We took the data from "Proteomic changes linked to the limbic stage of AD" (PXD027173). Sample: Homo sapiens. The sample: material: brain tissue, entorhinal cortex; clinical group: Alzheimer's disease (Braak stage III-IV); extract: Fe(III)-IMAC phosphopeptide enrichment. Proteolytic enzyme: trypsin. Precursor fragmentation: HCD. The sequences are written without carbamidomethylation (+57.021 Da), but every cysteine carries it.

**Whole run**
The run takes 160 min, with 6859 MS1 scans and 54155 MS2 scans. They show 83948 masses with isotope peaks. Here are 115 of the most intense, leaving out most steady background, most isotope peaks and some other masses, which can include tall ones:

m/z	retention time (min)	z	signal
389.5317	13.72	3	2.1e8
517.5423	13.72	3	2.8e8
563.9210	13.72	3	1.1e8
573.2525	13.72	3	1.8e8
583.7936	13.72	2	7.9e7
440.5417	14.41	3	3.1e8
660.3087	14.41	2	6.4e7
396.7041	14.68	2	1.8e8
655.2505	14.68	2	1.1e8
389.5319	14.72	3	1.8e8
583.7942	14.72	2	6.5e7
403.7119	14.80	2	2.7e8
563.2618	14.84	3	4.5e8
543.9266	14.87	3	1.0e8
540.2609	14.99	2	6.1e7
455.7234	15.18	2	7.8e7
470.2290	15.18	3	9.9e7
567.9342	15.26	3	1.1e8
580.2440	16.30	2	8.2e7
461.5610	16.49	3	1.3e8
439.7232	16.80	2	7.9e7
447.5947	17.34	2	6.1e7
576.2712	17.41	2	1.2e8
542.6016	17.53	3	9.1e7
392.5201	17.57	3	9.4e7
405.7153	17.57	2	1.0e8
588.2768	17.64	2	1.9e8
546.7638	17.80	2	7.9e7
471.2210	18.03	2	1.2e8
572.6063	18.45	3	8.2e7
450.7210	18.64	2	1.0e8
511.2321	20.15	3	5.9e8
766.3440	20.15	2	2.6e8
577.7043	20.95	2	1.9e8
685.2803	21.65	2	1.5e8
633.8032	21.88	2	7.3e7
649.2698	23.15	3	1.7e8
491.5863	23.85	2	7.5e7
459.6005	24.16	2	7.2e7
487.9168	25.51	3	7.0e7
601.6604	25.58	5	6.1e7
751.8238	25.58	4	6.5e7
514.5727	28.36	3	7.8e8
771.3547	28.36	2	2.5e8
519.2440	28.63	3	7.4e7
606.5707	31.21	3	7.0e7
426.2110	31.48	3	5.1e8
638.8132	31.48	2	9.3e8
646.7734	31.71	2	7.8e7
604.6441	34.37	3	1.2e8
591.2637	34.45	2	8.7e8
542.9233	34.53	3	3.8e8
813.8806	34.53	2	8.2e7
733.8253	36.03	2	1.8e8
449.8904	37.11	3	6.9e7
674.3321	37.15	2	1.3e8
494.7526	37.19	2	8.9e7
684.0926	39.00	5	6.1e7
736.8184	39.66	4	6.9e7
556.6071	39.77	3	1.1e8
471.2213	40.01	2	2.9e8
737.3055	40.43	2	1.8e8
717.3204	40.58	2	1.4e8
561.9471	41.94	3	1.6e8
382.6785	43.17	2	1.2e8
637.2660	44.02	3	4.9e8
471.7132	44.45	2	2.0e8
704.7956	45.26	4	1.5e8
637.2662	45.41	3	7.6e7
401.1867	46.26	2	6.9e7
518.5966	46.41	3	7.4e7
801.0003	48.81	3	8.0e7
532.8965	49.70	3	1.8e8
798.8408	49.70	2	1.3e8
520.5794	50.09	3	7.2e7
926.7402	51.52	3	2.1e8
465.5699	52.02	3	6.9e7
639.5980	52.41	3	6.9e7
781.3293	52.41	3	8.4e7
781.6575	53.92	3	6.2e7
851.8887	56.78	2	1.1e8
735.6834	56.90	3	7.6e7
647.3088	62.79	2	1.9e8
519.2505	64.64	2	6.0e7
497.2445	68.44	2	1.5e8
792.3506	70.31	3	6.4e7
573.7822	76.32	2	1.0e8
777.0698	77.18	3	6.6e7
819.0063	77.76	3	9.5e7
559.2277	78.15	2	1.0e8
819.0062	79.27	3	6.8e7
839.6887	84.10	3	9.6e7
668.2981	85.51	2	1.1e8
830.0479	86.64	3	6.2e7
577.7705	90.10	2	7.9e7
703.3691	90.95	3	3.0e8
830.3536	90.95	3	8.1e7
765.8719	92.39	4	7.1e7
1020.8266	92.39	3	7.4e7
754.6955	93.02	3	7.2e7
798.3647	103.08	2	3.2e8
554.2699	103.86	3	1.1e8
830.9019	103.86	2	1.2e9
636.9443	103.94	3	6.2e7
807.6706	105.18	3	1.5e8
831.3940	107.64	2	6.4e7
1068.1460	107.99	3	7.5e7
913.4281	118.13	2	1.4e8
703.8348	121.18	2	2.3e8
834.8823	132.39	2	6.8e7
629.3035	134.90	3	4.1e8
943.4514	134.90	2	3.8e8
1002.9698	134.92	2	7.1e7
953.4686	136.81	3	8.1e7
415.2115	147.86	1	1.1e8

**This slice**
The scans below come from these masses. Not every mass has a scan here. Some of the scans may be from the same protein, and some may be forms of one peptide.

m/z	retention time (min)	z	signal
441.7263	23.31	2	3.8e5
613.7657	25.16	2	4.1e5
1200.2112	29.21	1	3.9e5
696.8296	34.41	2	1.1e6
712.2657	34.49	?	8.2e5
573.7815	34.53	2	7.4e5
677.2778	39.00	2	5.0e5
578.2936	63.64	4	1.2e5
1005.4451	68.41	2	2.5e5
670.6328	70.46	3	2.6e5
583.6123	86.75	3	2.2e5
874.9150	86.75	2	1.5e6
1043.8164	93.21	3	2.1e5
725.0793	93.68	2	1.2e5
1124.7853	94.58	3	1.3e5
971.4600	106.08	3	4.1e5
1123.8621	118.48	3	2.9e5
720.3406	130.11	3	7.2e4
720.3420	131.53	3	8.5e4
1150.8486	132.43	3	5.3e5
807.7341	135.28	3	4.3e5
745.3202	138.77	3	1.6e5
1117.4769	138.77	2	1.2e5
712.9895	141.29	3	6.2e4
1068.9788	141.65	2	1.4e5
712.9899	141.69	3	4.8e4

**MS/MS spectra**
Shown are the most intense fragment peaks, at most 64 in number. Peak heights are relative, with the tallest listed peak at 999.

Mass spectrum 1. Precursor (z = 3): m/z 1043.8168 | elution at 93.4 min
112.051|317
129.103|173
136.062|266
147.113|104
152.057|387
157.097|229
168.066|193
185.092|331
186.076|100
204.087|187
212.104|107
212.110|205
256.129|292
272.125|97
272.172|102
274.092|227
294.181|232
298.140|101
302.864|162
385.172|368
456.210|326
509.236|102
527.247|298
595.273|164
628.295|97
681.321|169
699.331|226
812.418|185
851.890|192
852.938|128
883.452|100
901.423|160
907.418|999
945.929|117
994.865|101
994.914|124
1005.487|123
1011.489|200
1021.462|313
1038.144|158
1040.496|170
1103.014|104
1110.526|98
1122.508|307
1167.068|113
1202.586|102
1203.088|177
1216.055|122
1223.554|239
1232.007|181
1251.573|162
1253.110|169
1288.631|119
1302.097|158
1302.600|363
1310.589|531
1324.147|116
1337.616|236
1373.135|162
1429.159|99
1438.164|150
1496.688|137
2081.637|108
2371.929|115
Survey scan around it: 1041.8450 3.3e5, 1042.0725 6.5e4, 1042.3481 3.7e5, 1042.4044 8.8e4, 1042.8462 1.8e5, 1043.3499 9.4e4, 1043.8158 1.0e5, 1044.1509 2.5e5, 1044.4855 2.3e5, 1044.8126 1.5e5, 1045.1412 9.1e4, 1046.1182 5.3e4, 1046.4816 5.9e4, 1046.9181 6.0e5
Matched peaks: no assignments
Possible peptides: none found

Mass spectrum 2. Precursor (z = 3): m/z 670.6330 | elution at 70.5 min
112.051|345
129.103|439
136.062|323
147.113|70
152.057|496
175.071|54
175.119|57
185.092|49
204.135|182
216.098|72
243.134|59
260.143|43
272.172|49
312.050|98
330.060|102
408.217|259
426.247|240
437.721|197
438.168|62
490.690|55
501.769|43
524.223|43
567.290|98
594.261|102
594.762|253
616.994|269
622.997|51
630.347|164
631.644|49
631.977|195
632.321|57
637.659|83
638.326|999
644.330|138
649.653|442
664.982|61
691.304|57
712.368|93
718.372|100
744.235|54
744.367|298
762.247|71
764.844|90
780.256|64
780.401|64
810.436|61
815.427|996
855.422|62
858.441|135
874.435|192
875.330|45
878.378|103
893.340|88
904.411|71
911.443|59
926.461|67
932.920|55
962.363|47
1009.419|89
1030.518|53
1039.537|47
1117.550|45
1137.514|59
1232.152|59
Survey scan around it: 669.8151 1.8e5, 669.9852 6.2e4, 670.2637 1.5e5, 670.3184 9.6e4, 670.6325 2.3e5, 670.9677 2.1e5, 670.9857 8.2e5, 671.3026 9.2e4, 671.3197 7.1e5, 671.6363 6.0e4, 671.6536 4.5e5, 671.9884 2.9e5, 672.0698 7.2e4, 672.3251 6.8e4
Matched peaks: y1 +R 175.119, y6 718.372, y7 +P 815.427, y7²⁺ 408.217, y9 +SQ 1030.518, y10 +S 1117.550, b7 780.256, b8 +L 893.340, b9²⁺ +S 490.690, y8-NH3 926.461, b7-H2O 762.247, b8-H2O 875.330, b8-H2O²⁺ 438.168, b9-H2O 962.363
Possible peptides:
1) GHS(ph)ETSTLSSQPSIDEVR [0.40]
2) GHSET(ph)STLSSQPSIDEVR [0.35]
3) GHSETS(ph)TLSSQPSIDEVR [0.15]
These differ only in where the modification sits.

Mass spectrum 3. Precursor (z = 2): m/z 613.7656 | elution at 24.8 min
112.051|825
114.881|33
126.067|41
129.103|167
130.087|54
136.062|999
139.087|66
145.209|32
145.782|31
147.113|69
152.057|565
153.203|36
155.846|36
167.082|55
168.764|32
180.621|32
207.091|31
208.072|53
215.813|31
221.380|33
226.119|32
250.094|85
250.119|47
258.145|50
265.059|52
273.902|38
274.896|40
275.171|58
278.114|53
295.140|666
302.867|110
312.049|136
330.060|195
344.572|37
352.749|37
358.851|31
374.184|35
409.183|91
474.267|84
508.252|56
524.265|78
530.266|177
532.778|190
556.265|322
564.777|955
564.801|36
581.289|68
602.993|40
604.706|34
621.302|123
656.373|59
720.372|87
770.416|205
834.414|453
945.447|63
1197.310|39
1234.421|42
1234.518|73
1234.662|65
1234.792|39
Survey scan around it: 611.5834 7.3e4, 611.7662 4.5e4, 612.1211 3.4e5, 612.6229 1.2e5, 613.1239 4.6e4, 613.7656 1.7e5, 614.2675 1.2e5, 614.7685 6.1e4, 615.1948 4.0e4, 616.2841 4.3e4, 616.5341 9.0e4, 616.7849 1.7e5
Matched peaks: y1 +K 147.113, y2 +Q 275.171, y4 +AQ 474.267, y5 +M(ox) 621.302, y6 +V 720.372, y7 +N 834.414, y9²⁺ +PQ 530.266, b2 +S(ph)P 265.059, y1-H2O 129.103, y1-NH3 130.087, y2-NH3 258.145, y6-CH4SO 656.373, y7-CH4SO 770.416, y8-NH3 945.447, b2-H3PO4 167.082, b3-H3PO4 295.140, b4-H3PO4 409.183, b5-H3PO4 508.252, parent-H3PO4²⁺ 564.777
Possible peptides:
1) S(ph)PQNVM(ox)AQQK [0.99]

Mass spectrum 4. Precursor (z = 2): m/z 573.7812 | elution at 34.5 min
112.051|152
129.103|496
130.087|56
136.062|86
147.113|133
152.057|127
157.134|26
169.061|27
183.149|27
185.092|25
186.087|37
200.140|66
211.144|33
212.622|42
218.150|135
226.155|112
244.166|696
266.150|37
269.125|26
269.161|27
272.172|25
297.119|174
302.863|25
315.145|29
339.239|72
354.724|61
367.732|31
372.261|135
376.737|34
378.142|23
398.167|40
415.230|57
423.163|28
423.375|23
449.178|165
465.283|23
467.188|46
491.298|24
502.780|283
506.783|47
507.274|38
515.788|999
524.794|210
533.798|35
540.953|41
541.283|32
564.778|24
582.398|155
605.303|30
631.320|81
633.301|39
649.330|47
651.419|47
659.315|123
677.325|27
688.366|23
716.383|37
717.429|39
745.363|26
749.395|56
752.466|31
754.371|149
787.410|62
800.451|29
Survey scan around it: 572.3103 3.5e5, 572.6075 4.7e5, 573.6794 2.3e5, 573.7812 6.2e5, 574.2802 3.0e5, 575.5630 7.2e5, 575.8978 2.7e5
Matched peaks: y1 +K 147.113, y2 +P 244.166, y3 +K 372.261, y5 +PI 582.398, y6 +S(ph) 749.395, b2 +(pyro)-QG 169.061, b3 +Q 297.119, b4 +T 398.167, y1-H2O 129.103, y1-NH3 130.087, y2-H2O 226.155, y6-H3PO4 651.419, y7-H3PO4 752.466, y7-H3PO4²⁺ 376.737, b5-H3PO4 467.188, b7-H3PO4 677.325, a3 269.125, parent-H3PO4²⁺ 524.794, parent-H2O²⁺ 564.778, int(PIK) 339.239, int(S(ph)PI) 378.142
Possible peptides:
1) (pyro)-QGQTS(ph)PIKPK [0.99]

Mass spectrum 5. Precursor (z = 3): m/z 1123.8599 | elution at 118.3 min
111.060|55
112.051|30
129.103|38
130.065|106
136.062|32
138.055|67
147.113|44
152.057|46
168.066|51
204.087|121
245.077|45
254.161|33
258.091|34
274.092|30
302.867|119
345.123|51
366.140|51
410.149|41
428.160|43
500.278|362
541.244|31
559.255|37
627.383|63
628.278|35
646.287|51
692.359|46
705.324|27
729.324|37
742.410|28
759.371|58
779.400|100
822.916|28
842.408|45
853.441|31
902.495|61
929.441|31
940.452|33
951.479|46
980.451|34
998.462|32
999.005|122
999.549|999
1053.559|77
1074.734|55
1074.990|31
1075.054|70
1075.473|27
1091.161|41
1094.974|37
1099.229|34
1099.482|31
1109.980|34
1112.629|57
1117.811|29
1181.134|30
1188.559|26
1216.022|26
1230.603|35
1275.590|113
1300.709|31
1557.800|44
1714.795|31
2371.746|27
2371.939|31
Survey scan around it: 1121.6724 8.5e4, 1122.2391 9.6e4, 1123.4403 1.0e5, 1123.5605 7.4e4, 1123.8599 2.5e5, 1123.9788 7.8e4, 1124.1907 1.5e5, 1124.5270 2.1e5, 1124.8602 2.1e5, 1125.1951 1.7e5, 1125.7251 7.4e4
Matched peaks: y1 +K 147.113, y7 692.359, y9 +PI 902.495, y10 +P 999.549, y10²⁺ 500.278, y11 +L 1112.629, y13 +ST 1300.709, y15 +PC 1557.800, y15²⁺ 779.400, y16²⁺ +S 822.916, y20²⁺ 999.005, b6 646.287, b7 +L 759.371, y1-H2O 129.103, b6-H2O 628.278, b8-H2O 842.408, b9-H2O 929.441, b12-H2O 1188.559, b13-H3PO4 1275.590, b18-H3PO4 1714.795, int(PC) 258.091, int(SPC) 345.123, int(PCSTL) 559.255
Possible peptides:
1) ISPCSTLTSSTAS(ph)PPASSPCSTLPPISTNATAK [0.45]
2) ISPCSTLTSS(ph)TASPPASSPCSTLPPISTNATAK [0.10]
3) ISPCSTLTS(ph)STASPPASSPCSTLPPISTNATAK [0.10]
4) ISPCSTLTSST(ph)ASPPASSPCSTLPPISTNATAK [0.10]
These differ only in where the modification sits.

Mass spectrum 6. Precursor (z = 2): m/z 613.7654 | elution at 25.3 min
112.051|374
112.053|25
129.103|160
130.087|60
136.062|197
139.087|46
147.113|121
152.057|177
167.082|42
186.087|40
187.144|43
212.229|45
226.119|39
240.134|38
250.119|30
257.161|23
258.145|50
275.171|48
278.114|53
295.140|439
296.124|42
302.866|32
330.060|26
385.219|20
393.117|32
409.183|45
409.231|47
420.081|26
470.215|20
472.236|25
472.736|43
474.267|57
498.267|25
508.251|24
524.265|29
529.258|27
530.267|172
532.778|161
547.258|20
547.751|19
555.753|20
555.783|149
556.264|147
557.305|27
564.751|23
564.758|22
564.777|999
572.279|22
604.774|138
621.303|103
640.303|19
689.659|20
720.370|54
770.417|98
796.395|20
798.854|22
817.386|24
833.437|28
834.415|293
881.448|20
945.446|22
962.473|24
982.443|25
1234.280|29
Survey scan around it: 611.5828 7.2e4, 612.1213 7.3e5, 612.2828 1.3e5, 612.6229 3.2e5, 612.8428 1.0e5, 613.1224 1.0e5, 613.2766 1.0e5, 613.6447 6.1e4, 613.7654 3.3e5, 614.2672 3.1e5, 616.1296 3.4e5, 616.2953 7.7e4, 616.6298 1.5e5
The same precursor as scan 3. Shared peaks include scan 3's y1, y2, y4, y5, y6, y7 and y9²⁺.
Matched peaks: y1 +K 147.113, y2 +Q 275.171, y4 +AQ 474.267, y5 +M(ox) 621.303, y6 +V 720.370, y7 +N 834.415, y8 +Q 962.473, y9²⁺ +P 530.267, b3 +S(ph)PQ 393.117, y1-H2O 129.103, y1-NH3 130.087, y2-H2O 257.161, y2-NH3 258.145, y3-H2O 385.219, y5-CH4SO 557.305, y7-CH4SO 770.417, y7-NH3 817.386, y8-NH3 945.446, y9-CH4SO²⁺ 498.267, b2-H3PO4 167.082, b3-H3PO4 295.140, b4-H3PO4 409.183, b5-H3PO4 508.251, b9-H3PO4 982.443, parent-H3PO4²⁺ 564.777, int(PQ) 226.119
Possible peptides:
1) S(ph)PQNVM(ox)AQQK [0.99]

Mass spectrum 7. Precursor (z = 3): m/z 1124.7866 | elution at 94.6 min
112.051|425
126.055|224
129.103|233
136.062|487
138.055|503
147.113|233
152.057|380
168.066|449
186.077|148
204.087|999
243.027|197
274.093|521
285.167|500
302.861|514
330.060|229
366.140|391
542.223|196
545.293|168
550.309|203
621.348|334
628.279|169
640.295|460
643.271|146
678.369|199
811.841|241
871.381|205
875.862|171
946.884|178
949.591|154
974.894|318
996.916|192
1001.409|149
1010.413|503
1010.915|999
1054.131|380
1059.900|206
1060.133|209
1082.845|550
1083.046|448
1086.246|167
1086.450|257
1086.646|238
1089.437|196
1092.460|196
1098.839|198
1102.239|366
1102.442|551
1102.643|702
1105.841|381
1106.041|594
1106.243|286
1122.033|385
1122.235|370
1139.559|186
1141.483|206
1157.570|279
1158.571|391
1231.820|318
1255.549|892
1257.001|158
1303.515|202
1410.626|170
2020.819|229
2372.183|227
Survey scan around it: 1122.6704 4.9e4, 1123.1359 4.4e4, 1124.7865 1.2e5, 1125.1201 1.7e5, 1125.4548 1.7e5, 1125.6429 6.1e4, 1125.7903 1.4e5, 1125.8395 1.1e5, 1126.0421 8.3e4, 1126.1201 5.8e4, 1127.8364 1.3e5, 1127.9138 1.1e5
Matched peaks: y1 +K 147.113, y4 +S(ph)LD 542.223, y5 +T 643.271, y7 +LD 871.381, y11 1255.549, y11²⁺ 628.279, b3 +GAR 285.167, b6 +PPA 550.309, b7 +A 621.348, b8 +G 678.369, b18²⁺ 875.862, y1-H2O 129.103, y5-H3PO4 545.293, y11-H3PO4 1157.570, b20-H3PO4²⁺ 974.894, b21-H3PO4²⁺ 1010.413, b21-H3PO4²⁺ isotope 1010.915, y11-H3PO4 isotope 1158.571
Possible peptides:
1) GARPPAAGPGGDEDEDEEDT(ph)APESALDTS(ph)LDK [0.80]
2) GARPPAAGPGGDEDEDEEDT(ph)APESALDT(ph)SLDK [0.10]
These differ only in where the modification sits.

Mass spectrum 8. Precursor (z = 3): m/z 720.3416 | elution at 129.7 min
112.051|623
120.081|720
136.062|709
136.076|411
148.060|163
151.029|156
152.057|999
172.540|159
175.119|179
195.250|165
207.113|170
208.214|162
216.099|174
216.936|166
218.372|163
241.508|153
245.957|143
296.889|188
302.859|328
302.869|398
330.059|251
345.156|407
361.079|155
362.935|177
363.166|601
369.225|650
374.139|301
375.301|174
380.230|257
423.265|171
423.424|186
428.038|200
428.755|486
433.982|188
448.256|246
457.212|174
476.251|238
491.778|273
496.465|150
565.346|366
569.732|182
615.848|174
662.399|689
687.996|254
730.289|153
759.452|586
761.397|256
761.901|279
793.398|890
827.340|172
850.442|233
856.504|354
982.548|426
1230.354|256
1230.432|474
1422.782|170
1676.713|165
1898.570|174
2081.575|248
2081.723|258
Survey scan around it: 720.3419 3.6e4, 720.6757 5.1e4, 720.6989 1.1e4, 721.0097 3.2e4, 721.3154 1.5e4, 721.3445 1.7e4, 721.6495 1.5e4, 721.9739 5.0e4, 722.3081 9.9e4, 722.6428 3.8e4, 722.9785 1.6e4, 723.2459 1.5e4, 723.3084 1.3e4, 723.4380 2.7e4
Matched peaks: y1 +R 175.119, y3 +PP 369.225, y5 +PV 565.346, y6 +P 662.399, y7 +P 759.452, y7²⁺ 380.230, y8 +P 856.504, y8²⁺ 428.755, b3 +FSQ 363.166, b4 +L 476.251, y10-H3PO4 982.548, y10-H3PO4²⁺ 491.778, y15-H3PO4²⁺ 793.398, b3-H2O 345.156, a2 207.113, a4 448.256, int(PEMV) 457.212, Imm-F 120.081
Possible peptides:
1) FSQLPEMVM(ox)GS(ph)PPPPVPPR [0.50]
2) FSQLPEM(ox)VMGS(ph)PPPPVPPR [0.45]
These differ only in where the modification sits.

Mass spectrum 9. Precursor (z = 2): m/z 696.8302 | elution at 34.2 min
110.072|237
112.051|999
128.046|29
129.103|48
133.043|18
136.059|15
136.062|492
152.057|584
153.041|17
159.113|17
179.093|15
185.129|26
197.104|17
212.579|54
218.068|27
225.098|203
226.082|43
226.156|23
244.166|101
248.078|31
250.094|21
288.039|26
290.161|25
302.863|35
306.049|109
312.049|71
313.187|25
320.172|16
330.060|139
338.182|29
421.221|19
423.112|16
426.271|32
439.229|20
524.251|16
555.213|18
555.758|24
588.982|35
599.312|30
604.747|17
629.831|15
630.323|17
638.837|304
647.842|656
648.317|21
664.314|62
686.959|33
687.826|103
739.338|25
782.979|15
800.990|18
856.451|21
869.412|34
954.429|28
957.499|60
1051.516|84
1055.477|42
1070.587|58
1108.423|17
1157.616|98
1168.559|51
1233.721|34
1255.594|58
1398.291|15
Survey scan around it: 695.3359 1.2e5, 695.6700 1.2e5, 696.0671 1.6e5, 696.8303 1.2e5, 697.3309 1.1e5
Matched peaks: y2 +PK 244.166, y4 +IS(ph) 524.251, y6 +SQ 739.338, y8 +SQ 954.429, y9 +T 1055.477, y10 +L 1168.559, y11 +S 1255.594, b2 +HS 225.098, b3 +L 338.182, b4 +T 439.229, b8 869.412, y1-H2O 129.103, y2-H2O 226.156, y3-H3PO4 313.187, y4-H3PO4 426.271, y8-H3PO4 856.451, y9-H3PO4 957.499, y10-H3PO4 1070.587, y11-H3PO4 1157.616, b3-H2O 320.172, b4-H2O 421.221, b10-H3PO4 1051.516, a2 197.104, parent-H3PO4²⁺ 647.842, parent-H2O²⁺ 687.826, Imm-H 110.072
Possible peptides:
1) HSLTSQSQIS(ph)PK [0.99]

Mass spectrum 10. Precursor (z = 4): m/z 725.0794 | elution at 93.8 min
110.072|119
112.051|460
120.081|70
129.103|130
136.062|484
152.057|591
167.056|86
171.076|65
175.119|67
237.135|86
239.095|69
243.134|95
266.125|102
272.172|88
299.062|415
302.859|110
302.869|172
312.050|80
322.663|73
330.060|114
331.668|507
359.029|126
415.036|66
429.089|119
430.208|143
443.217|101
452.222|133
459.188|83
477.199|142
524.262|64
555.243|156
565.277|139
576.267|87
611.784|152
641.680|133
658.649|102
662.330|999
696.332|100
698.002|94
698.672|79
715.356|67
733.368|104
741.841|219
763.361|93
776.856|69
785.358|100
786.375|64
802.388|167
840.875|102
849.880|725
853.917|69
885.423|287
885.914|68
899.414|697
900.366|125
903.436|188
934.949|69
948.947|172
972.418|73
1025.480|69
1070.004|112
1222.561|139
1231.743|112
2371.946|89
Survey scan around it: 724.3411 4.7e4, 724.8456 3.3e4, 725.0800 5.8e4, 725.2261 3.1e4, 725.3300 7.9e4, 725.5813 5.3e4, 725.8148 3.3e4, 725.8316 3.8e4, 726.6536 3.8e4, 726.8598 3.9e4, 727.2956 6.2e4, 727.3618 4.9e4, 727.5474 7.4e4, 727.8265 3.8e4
Matched peaks: y1 +R 175.119, y5 565.277, y6 +P 662.330, y6²⁺ 331.668, y7 +A 733.368, y8 +S(ph) 900.366, b2 +HQ 266.125, b9 972.418, b10²⁺ +H 555.243, b11 +L 1222.561, b11²⁺ 611.784, b13²⁺ +PY 741.841, b14²⁺ +S 785.358, b15²⁺ +E 849.880, b16²⁺ +V 899.414, b17²⁺ +V 948.947, y6-H2O²⁺ 322.663, y7-H2O 715.356, y8-H3PO4 802.388, y9-H3PO4 903.436, y9-H3PO4²⁺ 452.222, y16-H2O²⁺ 885.914, b15-H2O²⁺ 840.875, int(PYSE) 477.199, int(PYSEV) 576.267, Imm-H 110.072
Possible peptides:
1) HQEAYGSAQHLPYSEVVTS(ph)APGTMTR [0.99]

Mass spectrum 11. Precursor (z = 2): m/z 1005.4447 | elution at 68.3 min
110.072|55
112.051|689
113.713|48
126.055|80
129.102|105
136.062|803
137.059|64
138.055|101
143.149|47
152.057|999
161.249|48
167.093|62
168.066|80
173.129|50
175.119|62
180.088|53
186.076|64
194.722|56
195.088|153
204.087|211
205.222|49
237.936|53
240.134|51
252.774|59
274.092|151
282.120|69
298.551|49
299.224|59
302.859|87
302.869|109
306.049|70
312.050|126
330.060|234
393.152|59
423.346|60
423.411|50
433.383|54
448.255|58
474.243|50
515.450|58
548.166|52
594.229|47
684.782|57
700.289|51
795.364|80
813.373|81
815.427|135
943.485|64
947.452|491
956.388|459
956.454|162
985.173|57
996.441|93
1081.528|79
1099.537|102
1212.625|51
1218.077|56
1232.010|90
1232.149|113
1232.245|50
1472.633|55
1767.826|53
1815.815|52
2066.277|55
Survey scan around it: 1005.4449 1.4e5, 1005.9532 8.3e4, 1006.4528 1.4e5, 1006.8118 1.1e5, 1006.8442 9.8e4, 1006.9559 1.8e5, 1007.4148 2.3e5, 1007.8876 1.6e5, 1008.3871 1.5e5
Matched peaks: y1 +R 175.119, y7 815.427, y8 +Q 943.485, y16 1815.815, b2 +GH 195.088, b3 +S 282.120, b7 700.289, b8 +L 813.373, y10-H3PO4 1099.537, y11-H3PO4 1212.625, b4-H2O 393.152, b8-H2O 795.364, a2 167.093, parent-H3PO4²⁺ 956.454, parent-H2O²⁺ 996.441, Imm-H 110.072
Possible peptides:
1) GHSETSTLS(ph)SQPSIDEVR [0.45]
2) GHSETSTLSS(ph)QPSIDEVR [0.40]
These differ only in where the modification sits.

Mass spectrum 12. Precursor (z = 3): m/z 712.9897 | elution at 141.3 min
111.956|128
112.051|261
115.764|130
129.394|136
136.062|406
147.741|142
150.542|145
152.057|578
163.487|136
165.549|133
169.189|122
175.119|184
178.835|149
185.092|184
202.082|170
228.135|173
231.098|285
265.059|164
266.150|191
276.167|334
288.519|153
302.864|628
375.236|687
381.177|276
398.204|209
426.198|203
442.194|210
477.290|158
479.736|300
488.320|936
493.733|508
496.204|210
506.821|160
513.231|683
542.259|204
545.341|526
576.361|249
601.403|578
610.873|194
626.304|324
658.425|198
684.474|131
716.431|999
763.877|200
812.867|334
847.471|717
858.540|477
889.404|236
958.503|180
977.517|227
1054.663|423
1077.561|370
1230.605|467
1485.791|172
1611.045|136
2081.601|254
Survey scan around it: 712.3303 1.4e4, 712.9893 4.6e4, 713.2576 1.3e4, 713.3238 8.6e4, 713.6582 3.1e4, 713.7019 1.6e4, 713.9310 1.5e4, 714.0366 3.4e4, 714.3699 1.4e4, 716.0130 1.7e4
Matched peaks: y1 +R 175.119, y2 +T 276.167, y3 +V 375.236, y4 +L 488.320, y5 +L 601.403, y6 +D 716.431, y7 +M 847.471, y9 +TE 1077.561, y14²⁺ 812.867, b4 426.198, b5 +S 513.231, y8-H2O 958.503, y14-H3PO4²⁺ 763.877, b5-NH3 496.204, a4 398.204
Possible peptides:
1) (pyro)-QSLNSPS(ph)PGETEMDLLVTR [0.98]

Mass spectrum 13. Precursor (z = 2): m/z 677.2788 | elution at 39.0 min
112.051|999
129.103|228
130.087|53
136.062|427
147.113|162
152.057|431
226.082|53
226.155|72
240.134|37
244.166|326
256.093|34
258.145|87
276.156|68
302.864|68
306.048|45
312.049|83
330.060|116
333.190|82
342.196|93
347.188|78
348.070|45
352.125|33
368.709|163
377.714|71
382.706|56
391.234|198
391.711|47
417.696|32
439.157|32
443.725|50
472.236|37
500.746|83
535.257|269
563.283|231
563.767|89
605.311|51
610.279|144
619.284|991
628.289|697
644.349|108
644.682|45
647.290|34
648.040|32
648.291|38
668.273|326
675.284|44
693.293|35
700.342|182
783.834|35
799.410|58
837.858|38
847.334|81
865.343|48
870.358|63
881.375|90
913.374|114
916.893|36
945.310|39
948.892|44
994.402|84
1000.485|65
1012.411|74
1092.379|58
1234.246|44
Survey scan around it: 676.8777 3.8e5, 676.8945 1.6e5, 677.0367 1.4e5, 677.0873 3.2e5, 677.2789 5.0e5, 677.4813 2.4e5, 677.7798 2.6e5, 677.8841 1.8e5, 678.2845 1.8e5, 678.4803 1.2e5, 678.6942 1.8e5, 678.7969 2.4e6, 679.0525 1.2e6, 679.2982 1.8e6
Matched peaks: y1 +K 147.113, y2 +P 244.166, y3 +F 391.234, y5 +GD 563.283, y6 +H 700.342, y7 +V 799.410, y8²⁺ +S 443.725, y9²⁺ +G 472.236, y10 +G 1000.485, y10²⁺ 500.746, y1-H2O 129.103, y1-NH3 130.087, y2-H2O 226.155, y11-H3PO4²⁺ 535.257, y12-H3PO4²⁺ 563.767, b3-H3PO4 256.093, b8-H3PO4 693.293, b10-H3PO4 865.343, b10-H2O 945.310, b11-H3PO4 1012.411, b11-H2O 1092.379, parent-H3PO4²⁺ 628.289, parent-H2O²⁺ 668.273
Possible peptides:
1) EGS(ph)GGSVHGDFPK [0.99]

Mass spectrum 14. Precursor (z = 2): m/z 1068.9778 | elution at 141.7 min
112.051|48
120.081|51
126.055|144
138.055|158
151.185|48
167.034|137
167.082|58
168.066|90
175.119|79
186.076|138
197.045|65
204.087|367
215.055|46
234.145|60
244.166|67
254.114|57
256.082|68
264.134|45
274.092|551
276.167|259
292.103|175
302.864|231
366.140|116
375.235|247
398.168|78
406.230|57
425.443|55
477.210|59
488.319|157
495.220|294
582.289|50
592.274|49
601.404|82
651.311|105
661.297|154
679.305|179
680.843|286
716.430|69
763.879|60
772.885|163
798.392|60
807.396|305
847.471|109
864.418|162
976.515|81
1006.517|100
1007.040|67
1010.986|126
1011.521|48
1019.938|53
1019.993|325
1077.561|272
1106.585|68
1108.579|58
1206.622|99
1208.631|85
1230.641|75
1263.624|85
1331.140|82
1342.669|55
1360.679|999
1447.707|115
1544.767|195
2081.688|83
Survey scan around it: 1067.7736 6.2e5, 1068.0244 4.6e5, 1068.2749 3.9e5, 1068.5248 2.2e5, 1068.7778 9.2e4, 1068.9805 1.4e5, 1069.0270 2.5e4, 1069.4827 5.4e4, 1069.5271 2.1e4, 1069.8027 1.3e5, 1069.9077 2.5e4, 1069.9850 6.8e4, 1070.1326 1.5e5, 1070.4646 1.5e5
The same neutral mass as scan 12, in a different charge state and at about the same time. A modification may sit on another residue here, which would move the fragments between the two sites. Recurring here: scan 12's y1, y2, y3, y4, y5, y6, y7 and y9.
Matched peaks: y1 +R 175.119, y2 +T 276.167, y3 +V 375.235, y4 +L 488.319, y5 +L 601.404, y6 +D 716.430, y7 +M 847.471, y8 +E 976.515, y9 +T 1077.561, y11 +GE 1263.624, y12 +P 1360.679, y12²⁺ 680.843, y13 +S 1447.707, y14 +P 1544.767, y14²⁺ 772.885, y12-H2O 1342.669, y14-H2O²⁺ 763.879, y15-H3PO4²⁺ 807.396, y16-H3PO4²⁺ 864.418, b5-H3PO4 495.220, b6-H3PO4 592.274, b7-H3PO4 679.305, parent-H3PO4²⁺ 1019.993
Possible peptides:
1) (pyro)-QSLNS(ph)PSPGETEMDLLVTR [0.99]

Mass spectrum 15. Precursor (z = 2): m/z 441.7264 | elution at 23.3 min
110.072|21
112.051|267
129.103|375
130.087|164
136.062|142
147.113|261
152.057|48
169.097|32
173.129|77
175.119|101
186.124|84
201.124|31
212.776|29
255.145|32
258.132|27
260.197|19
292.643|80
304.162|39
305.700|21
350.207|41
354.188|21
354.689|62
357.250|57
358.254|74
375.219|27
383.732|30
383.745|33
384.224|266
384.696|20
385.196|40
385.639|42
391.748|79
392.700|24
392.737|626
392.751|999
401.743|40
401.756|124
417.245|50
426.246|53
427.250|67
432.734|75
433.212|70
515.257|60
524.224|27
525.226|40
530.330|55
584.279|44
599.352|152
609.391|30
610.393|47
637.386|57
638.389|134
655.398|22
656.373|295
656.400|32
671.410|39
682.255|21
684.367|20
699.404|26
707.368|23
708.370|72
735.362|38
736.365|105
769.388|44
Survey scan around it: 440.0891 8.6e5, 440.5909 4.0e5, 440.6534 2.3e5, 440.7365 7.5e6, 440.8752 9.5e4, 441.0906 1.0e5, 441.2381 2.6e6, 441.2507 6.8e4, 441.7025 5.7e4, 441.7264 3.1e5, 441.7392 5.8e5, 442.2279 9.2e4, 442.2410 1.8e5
Matched peaks: y1 +R 175.119, y2 +E 304.162, y3 +I 417.245, y4 +L 530.330, b2 +KG 186.124, y5-H3PO4 599.352, y6-H3PO4 656.373, b2-NH3 169.097, b3-H3PO4 255.145, parent-H3PO4²⁺ 392.737, parent-NH3²⁺ 433.212
Possible peptides:
1) KGS(ph)LIER [0.99]

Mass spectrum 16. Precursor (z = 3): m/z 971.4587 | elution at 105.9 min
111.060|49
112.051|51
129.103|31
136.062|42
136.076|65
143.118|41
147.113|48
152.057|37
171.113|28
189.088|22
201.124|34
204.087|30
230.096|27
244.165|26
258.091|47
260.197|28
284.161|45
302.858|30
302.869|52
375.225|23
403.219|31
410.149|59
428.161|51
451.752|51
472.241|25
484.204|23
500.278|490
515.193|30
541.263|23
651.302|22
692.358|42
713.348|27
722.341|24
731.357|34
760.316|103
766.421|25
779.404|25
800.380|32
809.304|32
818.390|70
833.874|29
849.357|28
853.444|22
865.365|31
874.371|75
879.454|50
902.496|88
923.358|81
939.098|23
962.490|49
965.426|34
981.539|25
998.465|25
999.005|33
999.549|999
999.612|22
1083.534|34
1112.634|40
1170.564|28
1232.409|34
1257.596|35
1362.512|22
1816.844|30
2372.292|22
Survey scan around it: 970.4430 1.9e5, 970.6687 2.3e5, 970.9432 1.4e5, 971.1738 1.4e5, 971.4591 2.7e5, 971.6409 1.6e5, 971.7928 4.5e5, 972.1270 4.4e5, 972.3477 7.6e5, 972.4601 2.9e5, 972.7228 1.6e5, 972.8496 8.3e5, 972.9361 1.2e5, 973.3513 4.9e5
Matched peaks: y1 +K 147.113, y7 692.358, y9 +PI 902.496, y9²⁺ 451.752, y10 +P 999.549, y10²⁺ 500.278, y11 +L 1112.634, y15²⁺ 779.404, y20²⁺ 999.005, b2 +ST 189.088, b4 +LT 403.219, y1-H2O 129.103, y2-NH3 201.124, y10-H2O 981.539, b3-H2O 284.161, b5-H2O 472.241, b8-H2O 731.357, b9-H3PO4 818.390, b12-H3PO4 1083.534, b13-H3PO4 1170.564, b14-H3PO4 1257.596, a4 375.225, int(PC-CO) 230.096, int(PC) 258.091
Possible peptides:
1) STLTSSTAS(ph)PPASSPCSTLPPISTNATAK [0.55]
2) STLTS(ph)STASPPASSPCSTLPPISTNATAK [0.10]
3) STLTSS(ph)TASPPASSPCSTLPPISTNATAK [0.10]
4) STLTSST(ph)ASPPASSPCSTLPPISTNATAK [0.10]
These differ only in where the modification sits.

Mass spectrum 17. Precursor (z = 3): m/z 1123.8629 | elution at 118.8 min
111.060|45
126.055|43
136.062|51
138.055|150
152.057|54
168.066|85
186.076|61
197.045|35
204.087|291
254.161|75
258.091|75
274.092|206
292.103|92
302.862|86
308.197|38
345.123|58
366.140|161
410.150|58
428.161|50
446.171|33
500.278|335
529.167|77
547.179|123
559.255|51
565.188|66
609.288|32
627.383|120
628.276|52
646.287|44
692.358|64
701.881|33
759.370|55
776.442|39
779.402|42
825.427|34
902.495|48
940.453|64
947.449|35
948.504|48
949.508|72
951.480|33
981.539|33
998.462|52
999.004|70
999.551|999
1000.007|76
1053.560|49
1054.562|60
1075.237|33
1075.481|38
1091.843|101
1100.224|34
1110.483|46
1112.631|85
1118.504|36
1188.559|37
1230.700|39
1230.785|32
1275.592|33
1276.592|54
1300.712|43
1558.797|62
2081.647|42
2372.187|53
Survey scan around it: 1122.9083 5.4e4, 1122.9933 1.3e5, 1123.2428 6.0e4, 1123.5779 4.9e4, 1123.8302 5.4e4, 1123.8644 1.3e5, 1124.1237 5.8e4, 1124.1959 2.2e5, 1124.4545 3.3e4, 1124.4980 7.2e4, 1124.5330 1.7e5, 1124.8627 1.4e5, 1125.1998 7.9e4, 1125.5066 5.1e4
Matched peaks: y7 692.358, y9 +PI 902.495, y10 +P 999.551, y10²⁺ 500.278, y11 +L 1112.631, y13 +ST 1300.712, y15²⁺ +PC 779.402, y20²⁺ 999.004, b6 646.287, b7 +L 759.370, b9 +TS 947.449, y10-H2O 981.539, b6-H2O 628.276, b12-H2O 1188.559, b13-H3PO4 1275.592, int(LPP) 308.197, int(SPC) 345.123, int(PCST) 446.171, int(PCSTL) 559.255
Possible peptides:
1) ISPCSTLTSSTAS(ph)PPASSPCSTLPPISTNATAK [0.60]
2) ISPCSTLTSSTASPPASS(ph)PCSTLPPISTNATAK [0.10]
3) ISPCSTLTSS(ph)TASPPASSPCSTLPPISTNATAK [0.10]
4) ISPCSTLTSST(ph)ASPPASSPCSTLPPISTNATAK [0.05]
These differ only in where the modification sits.

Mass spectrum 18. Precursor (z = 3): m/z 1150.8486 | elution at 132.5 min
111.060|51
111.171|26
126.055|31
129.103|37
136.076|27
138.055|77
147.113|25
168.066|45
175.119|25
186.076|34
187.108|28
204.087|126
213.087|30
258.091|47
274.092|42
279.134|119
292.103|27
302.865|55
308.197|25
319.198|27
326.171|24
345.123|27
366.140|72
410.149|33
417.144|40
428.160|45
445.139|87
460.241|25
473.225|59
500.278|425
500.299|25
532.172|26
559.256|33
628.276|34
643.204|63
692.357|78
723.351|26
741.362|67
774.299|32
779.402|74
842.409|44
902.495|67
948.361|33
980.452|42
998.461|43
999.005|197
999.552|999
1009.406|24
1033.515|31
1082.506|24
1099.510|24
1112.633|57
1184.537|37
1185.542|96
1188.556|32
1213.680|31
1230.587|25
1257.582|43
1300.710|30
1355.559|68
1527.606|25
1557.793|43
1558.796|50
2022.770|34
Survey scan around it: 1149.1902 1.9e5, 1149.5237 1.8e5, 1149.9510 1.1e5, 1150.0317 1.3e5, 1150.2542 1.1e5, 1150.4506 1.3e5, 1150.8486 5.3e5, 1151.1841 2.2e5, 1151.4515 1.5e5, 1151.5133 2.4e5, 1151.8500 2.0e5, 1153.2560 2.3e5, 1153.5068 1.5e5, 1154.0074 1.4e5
Matched peaks: y1 +K 147.113, y3 +TA 319.198, y7 692.357, y9 +PI 902.495, y10 +P 999.552, y10²⁺ 500.278, y11 +L 1112.633, y12 +T 1213.680, y13 +S 1300.710, y15 +PC 1557.793, y15²⁺ 779.402, y20²⁺ 999.005, y21²⁺ +S(ph) 1082.506, y1-H2O 129.103, y4-NH3²⁺ 187.108, y21-H3PO4²⁺ 1033.515, b6-H3PO4 628.276, b7-H3PO4 741.362, b8-H3PO4 842.409, b9-H2O 1009.406, b12-H3PO4 1188.556, b13-H3PO4 1355.559, int(PC) 258.091, int(LPP) 308.197, int(PCS) 345.123, int(PCSTL) 559.256, y15 isotope 1558.796
Possible peptides:
1) IS(ph)PCSTLTSSTAS(ph)PPASSPCSTLPPISTNATAK at M+1 [0.60]
2) ISPCS(ph)TLTSSTAS(ph)PPASSPCSTLPPISTNATAK at M+1 [0.15]
3) ISPCST(ph)LTSSTAS(ph)PPASSPCSTLPPISTNATAK at M+1 [0.05]
These differ only in where the modification sits.

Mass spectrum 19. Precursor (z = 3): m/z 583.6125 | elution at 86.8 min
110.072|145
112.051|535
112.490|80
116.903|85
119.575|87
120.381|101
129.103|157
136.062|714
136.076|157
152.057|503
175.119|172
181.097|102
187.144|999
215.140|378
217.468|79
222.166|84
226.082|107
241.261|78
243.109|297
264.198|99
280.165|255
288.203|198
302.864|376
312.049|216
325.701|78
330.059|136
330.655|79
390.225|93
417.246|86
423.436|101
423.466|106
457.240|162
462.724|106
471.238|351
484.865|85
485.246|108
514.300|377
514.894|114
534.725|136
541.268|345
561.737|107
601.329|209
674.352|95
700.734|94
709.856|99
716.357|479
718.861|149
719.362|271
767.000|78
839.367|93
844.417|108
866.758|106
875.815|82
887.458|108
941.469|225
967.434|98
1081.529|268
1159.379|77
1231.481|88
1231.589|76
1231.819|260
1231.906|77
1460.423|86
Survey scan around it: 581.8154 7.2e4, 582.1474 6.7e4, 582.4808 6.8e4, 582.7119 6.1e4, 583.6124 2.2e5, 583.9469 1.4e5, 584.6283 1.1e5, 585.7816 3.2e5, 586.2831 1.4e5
Matched peaks: y1 +R 175.119, y2 +L 288.203, y3 +E 417.246, y4 +P 514.300, y5 +S 601.329, y6 +D 716.357, y7 +Q 844.417, y8 +P 941.469, y8²⁺ 471.238, b2 +TL 215.140, b4 +NQ 457.240, y8-NH3²⁺ 462.724, y10-H3PO4 1081.529, y10-H3PO4²⁺ 541.268, y13-H3PO4²⁺ 718.861, a2 187.144, int(NQ) 243.109
Possible peptides:
1) TLNQLGT(ph)PQDSPELR [0.99]

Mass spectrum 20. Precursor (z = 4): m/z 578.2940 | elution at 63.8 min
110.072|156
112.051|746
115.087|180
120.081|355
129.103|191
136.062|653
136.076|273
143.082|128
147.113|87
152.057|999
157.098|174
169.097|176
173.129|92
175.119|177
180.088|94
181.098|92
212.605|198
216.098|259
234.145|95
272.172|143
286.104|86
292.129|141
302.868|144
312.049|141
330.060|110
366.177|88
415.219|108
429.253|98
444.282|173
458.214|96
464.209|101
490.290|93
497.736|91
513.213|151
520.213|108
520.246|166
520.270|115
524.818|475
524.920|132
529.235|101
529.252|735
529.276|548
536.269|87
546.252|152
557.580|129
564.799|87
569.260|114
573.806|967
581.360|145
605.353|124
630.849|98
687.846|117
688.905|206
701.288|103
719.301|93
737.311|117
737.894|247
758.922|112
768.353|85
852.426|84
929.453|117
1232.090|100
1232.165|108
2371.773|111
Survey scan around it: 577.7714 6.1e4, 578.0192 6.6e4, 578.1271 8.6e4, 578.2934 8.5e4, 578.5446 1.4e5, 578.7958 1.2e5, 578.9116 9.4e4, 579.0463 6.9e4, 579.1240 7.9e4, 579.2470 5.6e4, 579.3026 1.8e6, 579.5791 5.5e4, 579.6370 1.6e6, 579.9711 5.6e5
Matched peaks: y1 +K 147.113, y2 +S 234.145, y4 +PL 444.282, y10²⁺ 573.806, y13²⁺ +SQL 737.894, b2 +YQ 292.129, b6 737.311, y1-H2O 129.103, y10-H3PO4²⁺ 524.818, y10-H2O²⁺ 564.799, y11-H3PO4²⁺ 581.360, y13-H3PO4²⁺ 688.905, b6-H2O 719.301, Imm-Y 136.076
Possible peptides:
1) YQQETSVSQLPGRPKS(ph)PLSK [0.90]

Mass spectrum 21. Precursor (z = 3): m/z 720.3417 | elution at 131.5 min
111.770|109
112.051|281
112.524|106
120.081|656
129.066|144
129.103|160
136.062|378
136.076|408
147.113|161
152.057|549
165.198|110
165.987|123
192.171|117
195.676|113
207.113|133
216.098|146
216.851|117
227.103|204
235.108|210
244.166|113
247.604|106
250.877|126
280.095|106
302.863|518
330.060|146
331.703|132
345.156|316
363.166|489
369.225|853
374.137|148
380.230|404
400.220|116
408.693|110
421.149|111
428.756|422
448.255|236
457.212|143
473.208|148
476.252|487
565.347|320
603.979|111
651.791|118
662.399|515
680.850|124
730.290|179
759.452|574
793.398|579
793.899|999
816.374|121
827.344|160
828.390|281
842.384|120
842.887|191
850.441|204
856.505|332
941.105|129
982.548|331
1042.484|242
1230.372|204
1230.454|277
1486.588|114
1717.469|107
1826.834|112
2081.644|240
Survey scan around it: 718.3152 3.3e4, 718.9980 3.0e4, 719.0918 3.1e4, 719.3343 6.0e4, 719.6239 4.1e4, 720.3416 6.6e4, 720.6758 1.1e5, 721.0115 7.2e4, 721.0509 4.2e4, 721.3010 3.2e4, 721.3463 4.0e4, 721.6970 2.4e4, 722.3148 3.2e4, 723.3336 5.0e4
Matched peaks: y3 +PPR 369.225, y5 +PV 565.347, y6 +P 662.399, y6²⁺ 331.703, y7 +P 759.452, y7²⁺ 380.230, y8 +P 856.505, y8²⁺ 428.756, y15²⁺ 842.384, b2 +FS 235.108, b3 +Q 363.166, b4 +L 476.252, y10-H3PO4 982.548, y15-H3PO4²⁺ 793.398, b3-H2O 345.156, a2 207.113, a4 448.255, int(SQ) 216.098, int(PE) 227.103, int(PEMV) 457.212, Imm-F 120.081, y15-H3PO4²⁺ isotope 793.899, y15²⁺ isotope 842.887
Possible peptides:
1) FSQLPEMVM(ox)GS(ph)PPPPVPPR [0.75]
2) FSQLPEM(ox)VMGS(ph)PPPPVPPR [0.25]
These differ only in where the modification sits.

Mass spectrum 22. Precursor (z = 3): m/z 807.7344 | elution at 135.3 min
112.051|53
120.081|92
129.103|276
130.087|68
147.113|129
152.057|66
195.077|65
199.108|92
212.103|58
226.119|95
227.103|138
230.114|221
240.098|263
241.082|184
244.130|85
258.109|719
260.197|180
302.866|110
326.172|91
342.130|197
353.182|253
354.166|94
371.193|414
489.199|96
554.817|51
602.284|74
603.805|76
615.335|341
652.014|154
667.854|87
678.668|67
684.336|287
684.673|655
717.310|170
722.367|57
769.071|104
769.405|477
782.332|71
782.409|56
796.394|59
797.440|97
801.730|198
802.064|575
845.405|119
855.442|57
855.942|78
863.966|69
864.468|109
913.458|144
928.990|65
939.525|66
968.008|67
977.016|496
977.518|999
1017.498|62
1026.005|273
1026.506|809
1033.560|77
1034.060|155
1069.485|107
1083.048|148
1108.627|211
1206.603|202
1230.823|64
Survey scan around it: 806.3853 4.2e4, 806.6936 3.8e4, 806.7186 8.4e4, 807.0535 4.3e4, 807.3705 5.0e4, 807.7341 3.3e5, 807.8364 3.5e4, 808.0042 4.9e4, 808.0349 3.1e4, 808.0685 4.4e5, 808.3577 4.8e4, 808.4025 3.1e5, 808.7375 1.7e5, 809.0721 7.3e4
Matched peaks: y1 +K 147.113, y2 +L 260.197, y5 +PEE 615.335, y6 +S(ph) 782.332, y10 1206.603, y10²⁺ 603.805, y11²⁺ +K 667.854, y14²⁺ +FLD 855.442, y17²⁺ +PED 1026.005, y17³⁺ 684.336, b2 +QE 258.109, b3 +I 371.193, y1-H2O 129.103, y1-NH3 130.087, y7-H3PO4 797.440, y10-H3PO4 1108.627, y10-H3PO4²⁺ 554.817, y15-H3PO4²⁺ 863.966, y17-H3PO4²⁺ 977.016, y17-NH3²⁺ 1017.498, y18-H3PO4²⁺ 1033.560, b2-H2O 240.098, b2-NH3 241.082, b3-H2O 353.182, b3-NH3 354.166, b9-H2O 1069.485, a2 230.114, parent-H2O³⁺ 801.730, parent-NH3³⁺ 802.064, int(PT) 199.108, int(PE) 227.103, int(DK) 244.130, int(PED) 342.130, int(PEDF) 489.199, int(PEDFL) 602.284, int(PEDFLD) 717.310, Imm-F 120.081, y17³⁺ isotope 684.673, y14²⁺ isotope 855.942, y15-H3PO4²⁺ isotope 864.468, y17-H3PO4²⁺ isotope 977.518, y18-H3PO4²⁺ isotope 1034.060
Possible peptides:
1) QEIPEDFLDKPTLLS(ph)PEELK [0.99]

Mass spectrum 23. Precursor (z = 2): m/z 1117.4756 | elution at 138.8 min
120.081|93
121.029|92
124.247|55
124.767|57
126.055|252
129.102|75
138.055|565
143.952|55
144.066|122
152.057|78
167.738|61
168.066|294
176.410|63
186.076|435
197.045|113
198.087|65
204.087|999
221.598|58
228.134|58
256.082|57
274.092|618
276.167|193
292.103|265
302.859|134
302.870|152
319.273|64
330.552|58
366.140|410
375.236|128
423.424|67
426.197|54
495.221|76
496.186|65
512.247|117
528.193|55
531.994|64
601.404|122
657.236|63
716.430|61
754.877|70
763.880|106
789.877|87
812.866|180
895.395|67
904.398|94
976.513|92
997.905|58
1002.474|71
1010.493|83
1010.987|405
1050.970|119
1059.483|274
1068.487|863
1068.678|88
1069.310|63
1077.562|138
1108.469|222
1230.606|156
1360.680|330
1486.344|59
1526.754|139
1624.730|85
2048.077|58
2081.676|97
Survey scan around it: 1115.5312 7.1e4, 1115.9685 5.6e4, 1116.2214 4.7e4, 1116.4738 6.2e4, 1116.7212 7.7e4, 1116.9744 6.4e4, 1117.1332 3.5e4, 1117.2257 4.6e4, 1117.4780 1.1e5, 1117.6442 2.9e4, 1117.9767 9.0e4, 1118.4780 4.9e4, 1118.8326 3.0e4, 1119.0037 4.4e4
Relative to scan 12, this peptide measures about 96.99 Da heavier. Shared peaks include that scan's y2, y3, y5, y6, y9 and y14²⁺.
Matched peaks: y2 +TR 276.167, y3 +V 375.236, y5 +LL 601.404, y6 +D 716.430, y8 +EM 976.513, y9 +T 1077.562, y12 +PGE 1360.680, y14 +PS(ph) 1624.730, y14²⁺ 812.866, y14-H3PO4 1526.754, y14-H3PO4²⁺ 763.880, y16-H3PO4²⁺ 904.398, b2-H2O 198.087, b4-NH3 426.197, b5-H3PO4 512.247, parent-H3PO4²⁺ 1068.487, parent-H2O²⁺ 1108.469
Possible peptides:
1) QSLNS(ph)PS(ph)PGETEMDLLVTR [0.98]

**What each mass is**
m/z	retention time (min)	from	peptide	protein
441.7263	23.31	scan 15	KGS(ph)LIER	USP54
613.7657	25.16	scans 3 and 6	S(ph)PQNVM(ox)AQQK	KIAA1549L
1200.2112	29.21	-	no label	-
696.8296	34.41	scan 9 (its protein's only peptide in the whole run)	HSLTSQSQIS(ph)PK	CAPRIN2 (rests on one peptide)
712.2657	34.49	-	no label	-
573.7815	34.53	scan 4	(pyro)-QGQTS(ph)PIKPK	TANC2
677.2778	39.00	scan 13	EGS(ph)GGSVHGDFPK	SORBS1
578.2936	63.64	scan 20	YQQETSVSQLPGRPKS(ph)PLSK	TANC2
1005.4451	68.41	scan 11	GHSETSTLS(ph)SQPSIDEVR (site uncertain)	KIAA1549L
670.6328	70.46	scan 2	GHS(ph)ETSTLSSQPSIDEVR (site uncertain)	KIAA1549L
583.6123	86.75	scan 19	TLNQLGT(ph)PQDSPELR	STX7
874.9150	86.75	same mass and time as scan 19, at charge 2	TLNQLGT(ph)PQDSPELR	STX7
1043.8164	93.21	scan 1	no label	-
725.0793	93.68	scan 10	HQEAYGSAQHLPYSEVVTS(ph)APGTMTR	KIAA1549L
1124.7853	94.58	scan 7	GARPPAAGPGGDEDEDEEDT(ph)APESALDTS(ph)LDK (site uncertain)	INF2
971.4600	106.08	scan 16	STLTSSTAS(ph)PPASSPCSTLPPISTNATAK (site uncertain)	TANC2
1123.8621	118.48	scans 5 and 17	ISPCSTLTSSTAS(ph)PPASSPCSTLPPISTNATAK (site uncertain)	TANC2
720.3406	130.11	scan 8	FSQLPEMVM(ox)GS(ph)PPPPVPPR (site uncertain)	KIAA1549L
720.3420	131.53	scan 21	FSQLPEMVM(ox)GS(ph)PPPPVPPR (site uncertain)	KIAA1549L
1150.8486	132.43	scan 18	IS(ph)PCSTLTSSTAS(ph)PPASSPCSTLPPISTNATAK at M+1 (uncertain)	TANC2, if the peptide is right
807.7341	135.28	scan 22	QEIPEDFLDKPTLLS(ph)PEELK	RNF146
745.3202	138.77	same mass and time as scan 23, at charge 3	QSLNS(ph)PS(ph)PGETEMDLLVTR	KIAA1549L
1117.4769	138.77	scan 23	QSLNS(ph)PS(ph)PGETEMDLLVTR	KIAA1549L
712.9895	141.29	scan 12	(pyro)-QSLNSPS(ph)PGETEMDLLVTR	KIAA1549L
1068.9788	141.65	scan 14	(pyro)-QSLNS(ph)PSPGETEMDLLVTR	KIAA1549L
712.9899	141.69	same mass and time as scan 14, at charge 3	(pyro)-QSLNS(ph)PSPGETEMDLLVTR	KIAA1549L

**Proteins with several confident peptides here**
- Scans 2, 3, 6, 8, 10, 11, 12, 14, 21 and 23: 5 peptides of UPF0606 protein KIAA1549L (KIAA1549L, Q6ZVL6). These scans cover residues 1310-1319, 1475-1493, 1534-1551, 1575-1600 and 1627-1645 of its 1849 residues.
- Scans 4, 16, 17 and 20: 4 peptides of Protein TANC2 (TANC2, Q9HCD6). These scans cover residues 128-160, 1564-1583 and 1973-1982 of its 1990 residues. Scans 5 and 18 may belong here too.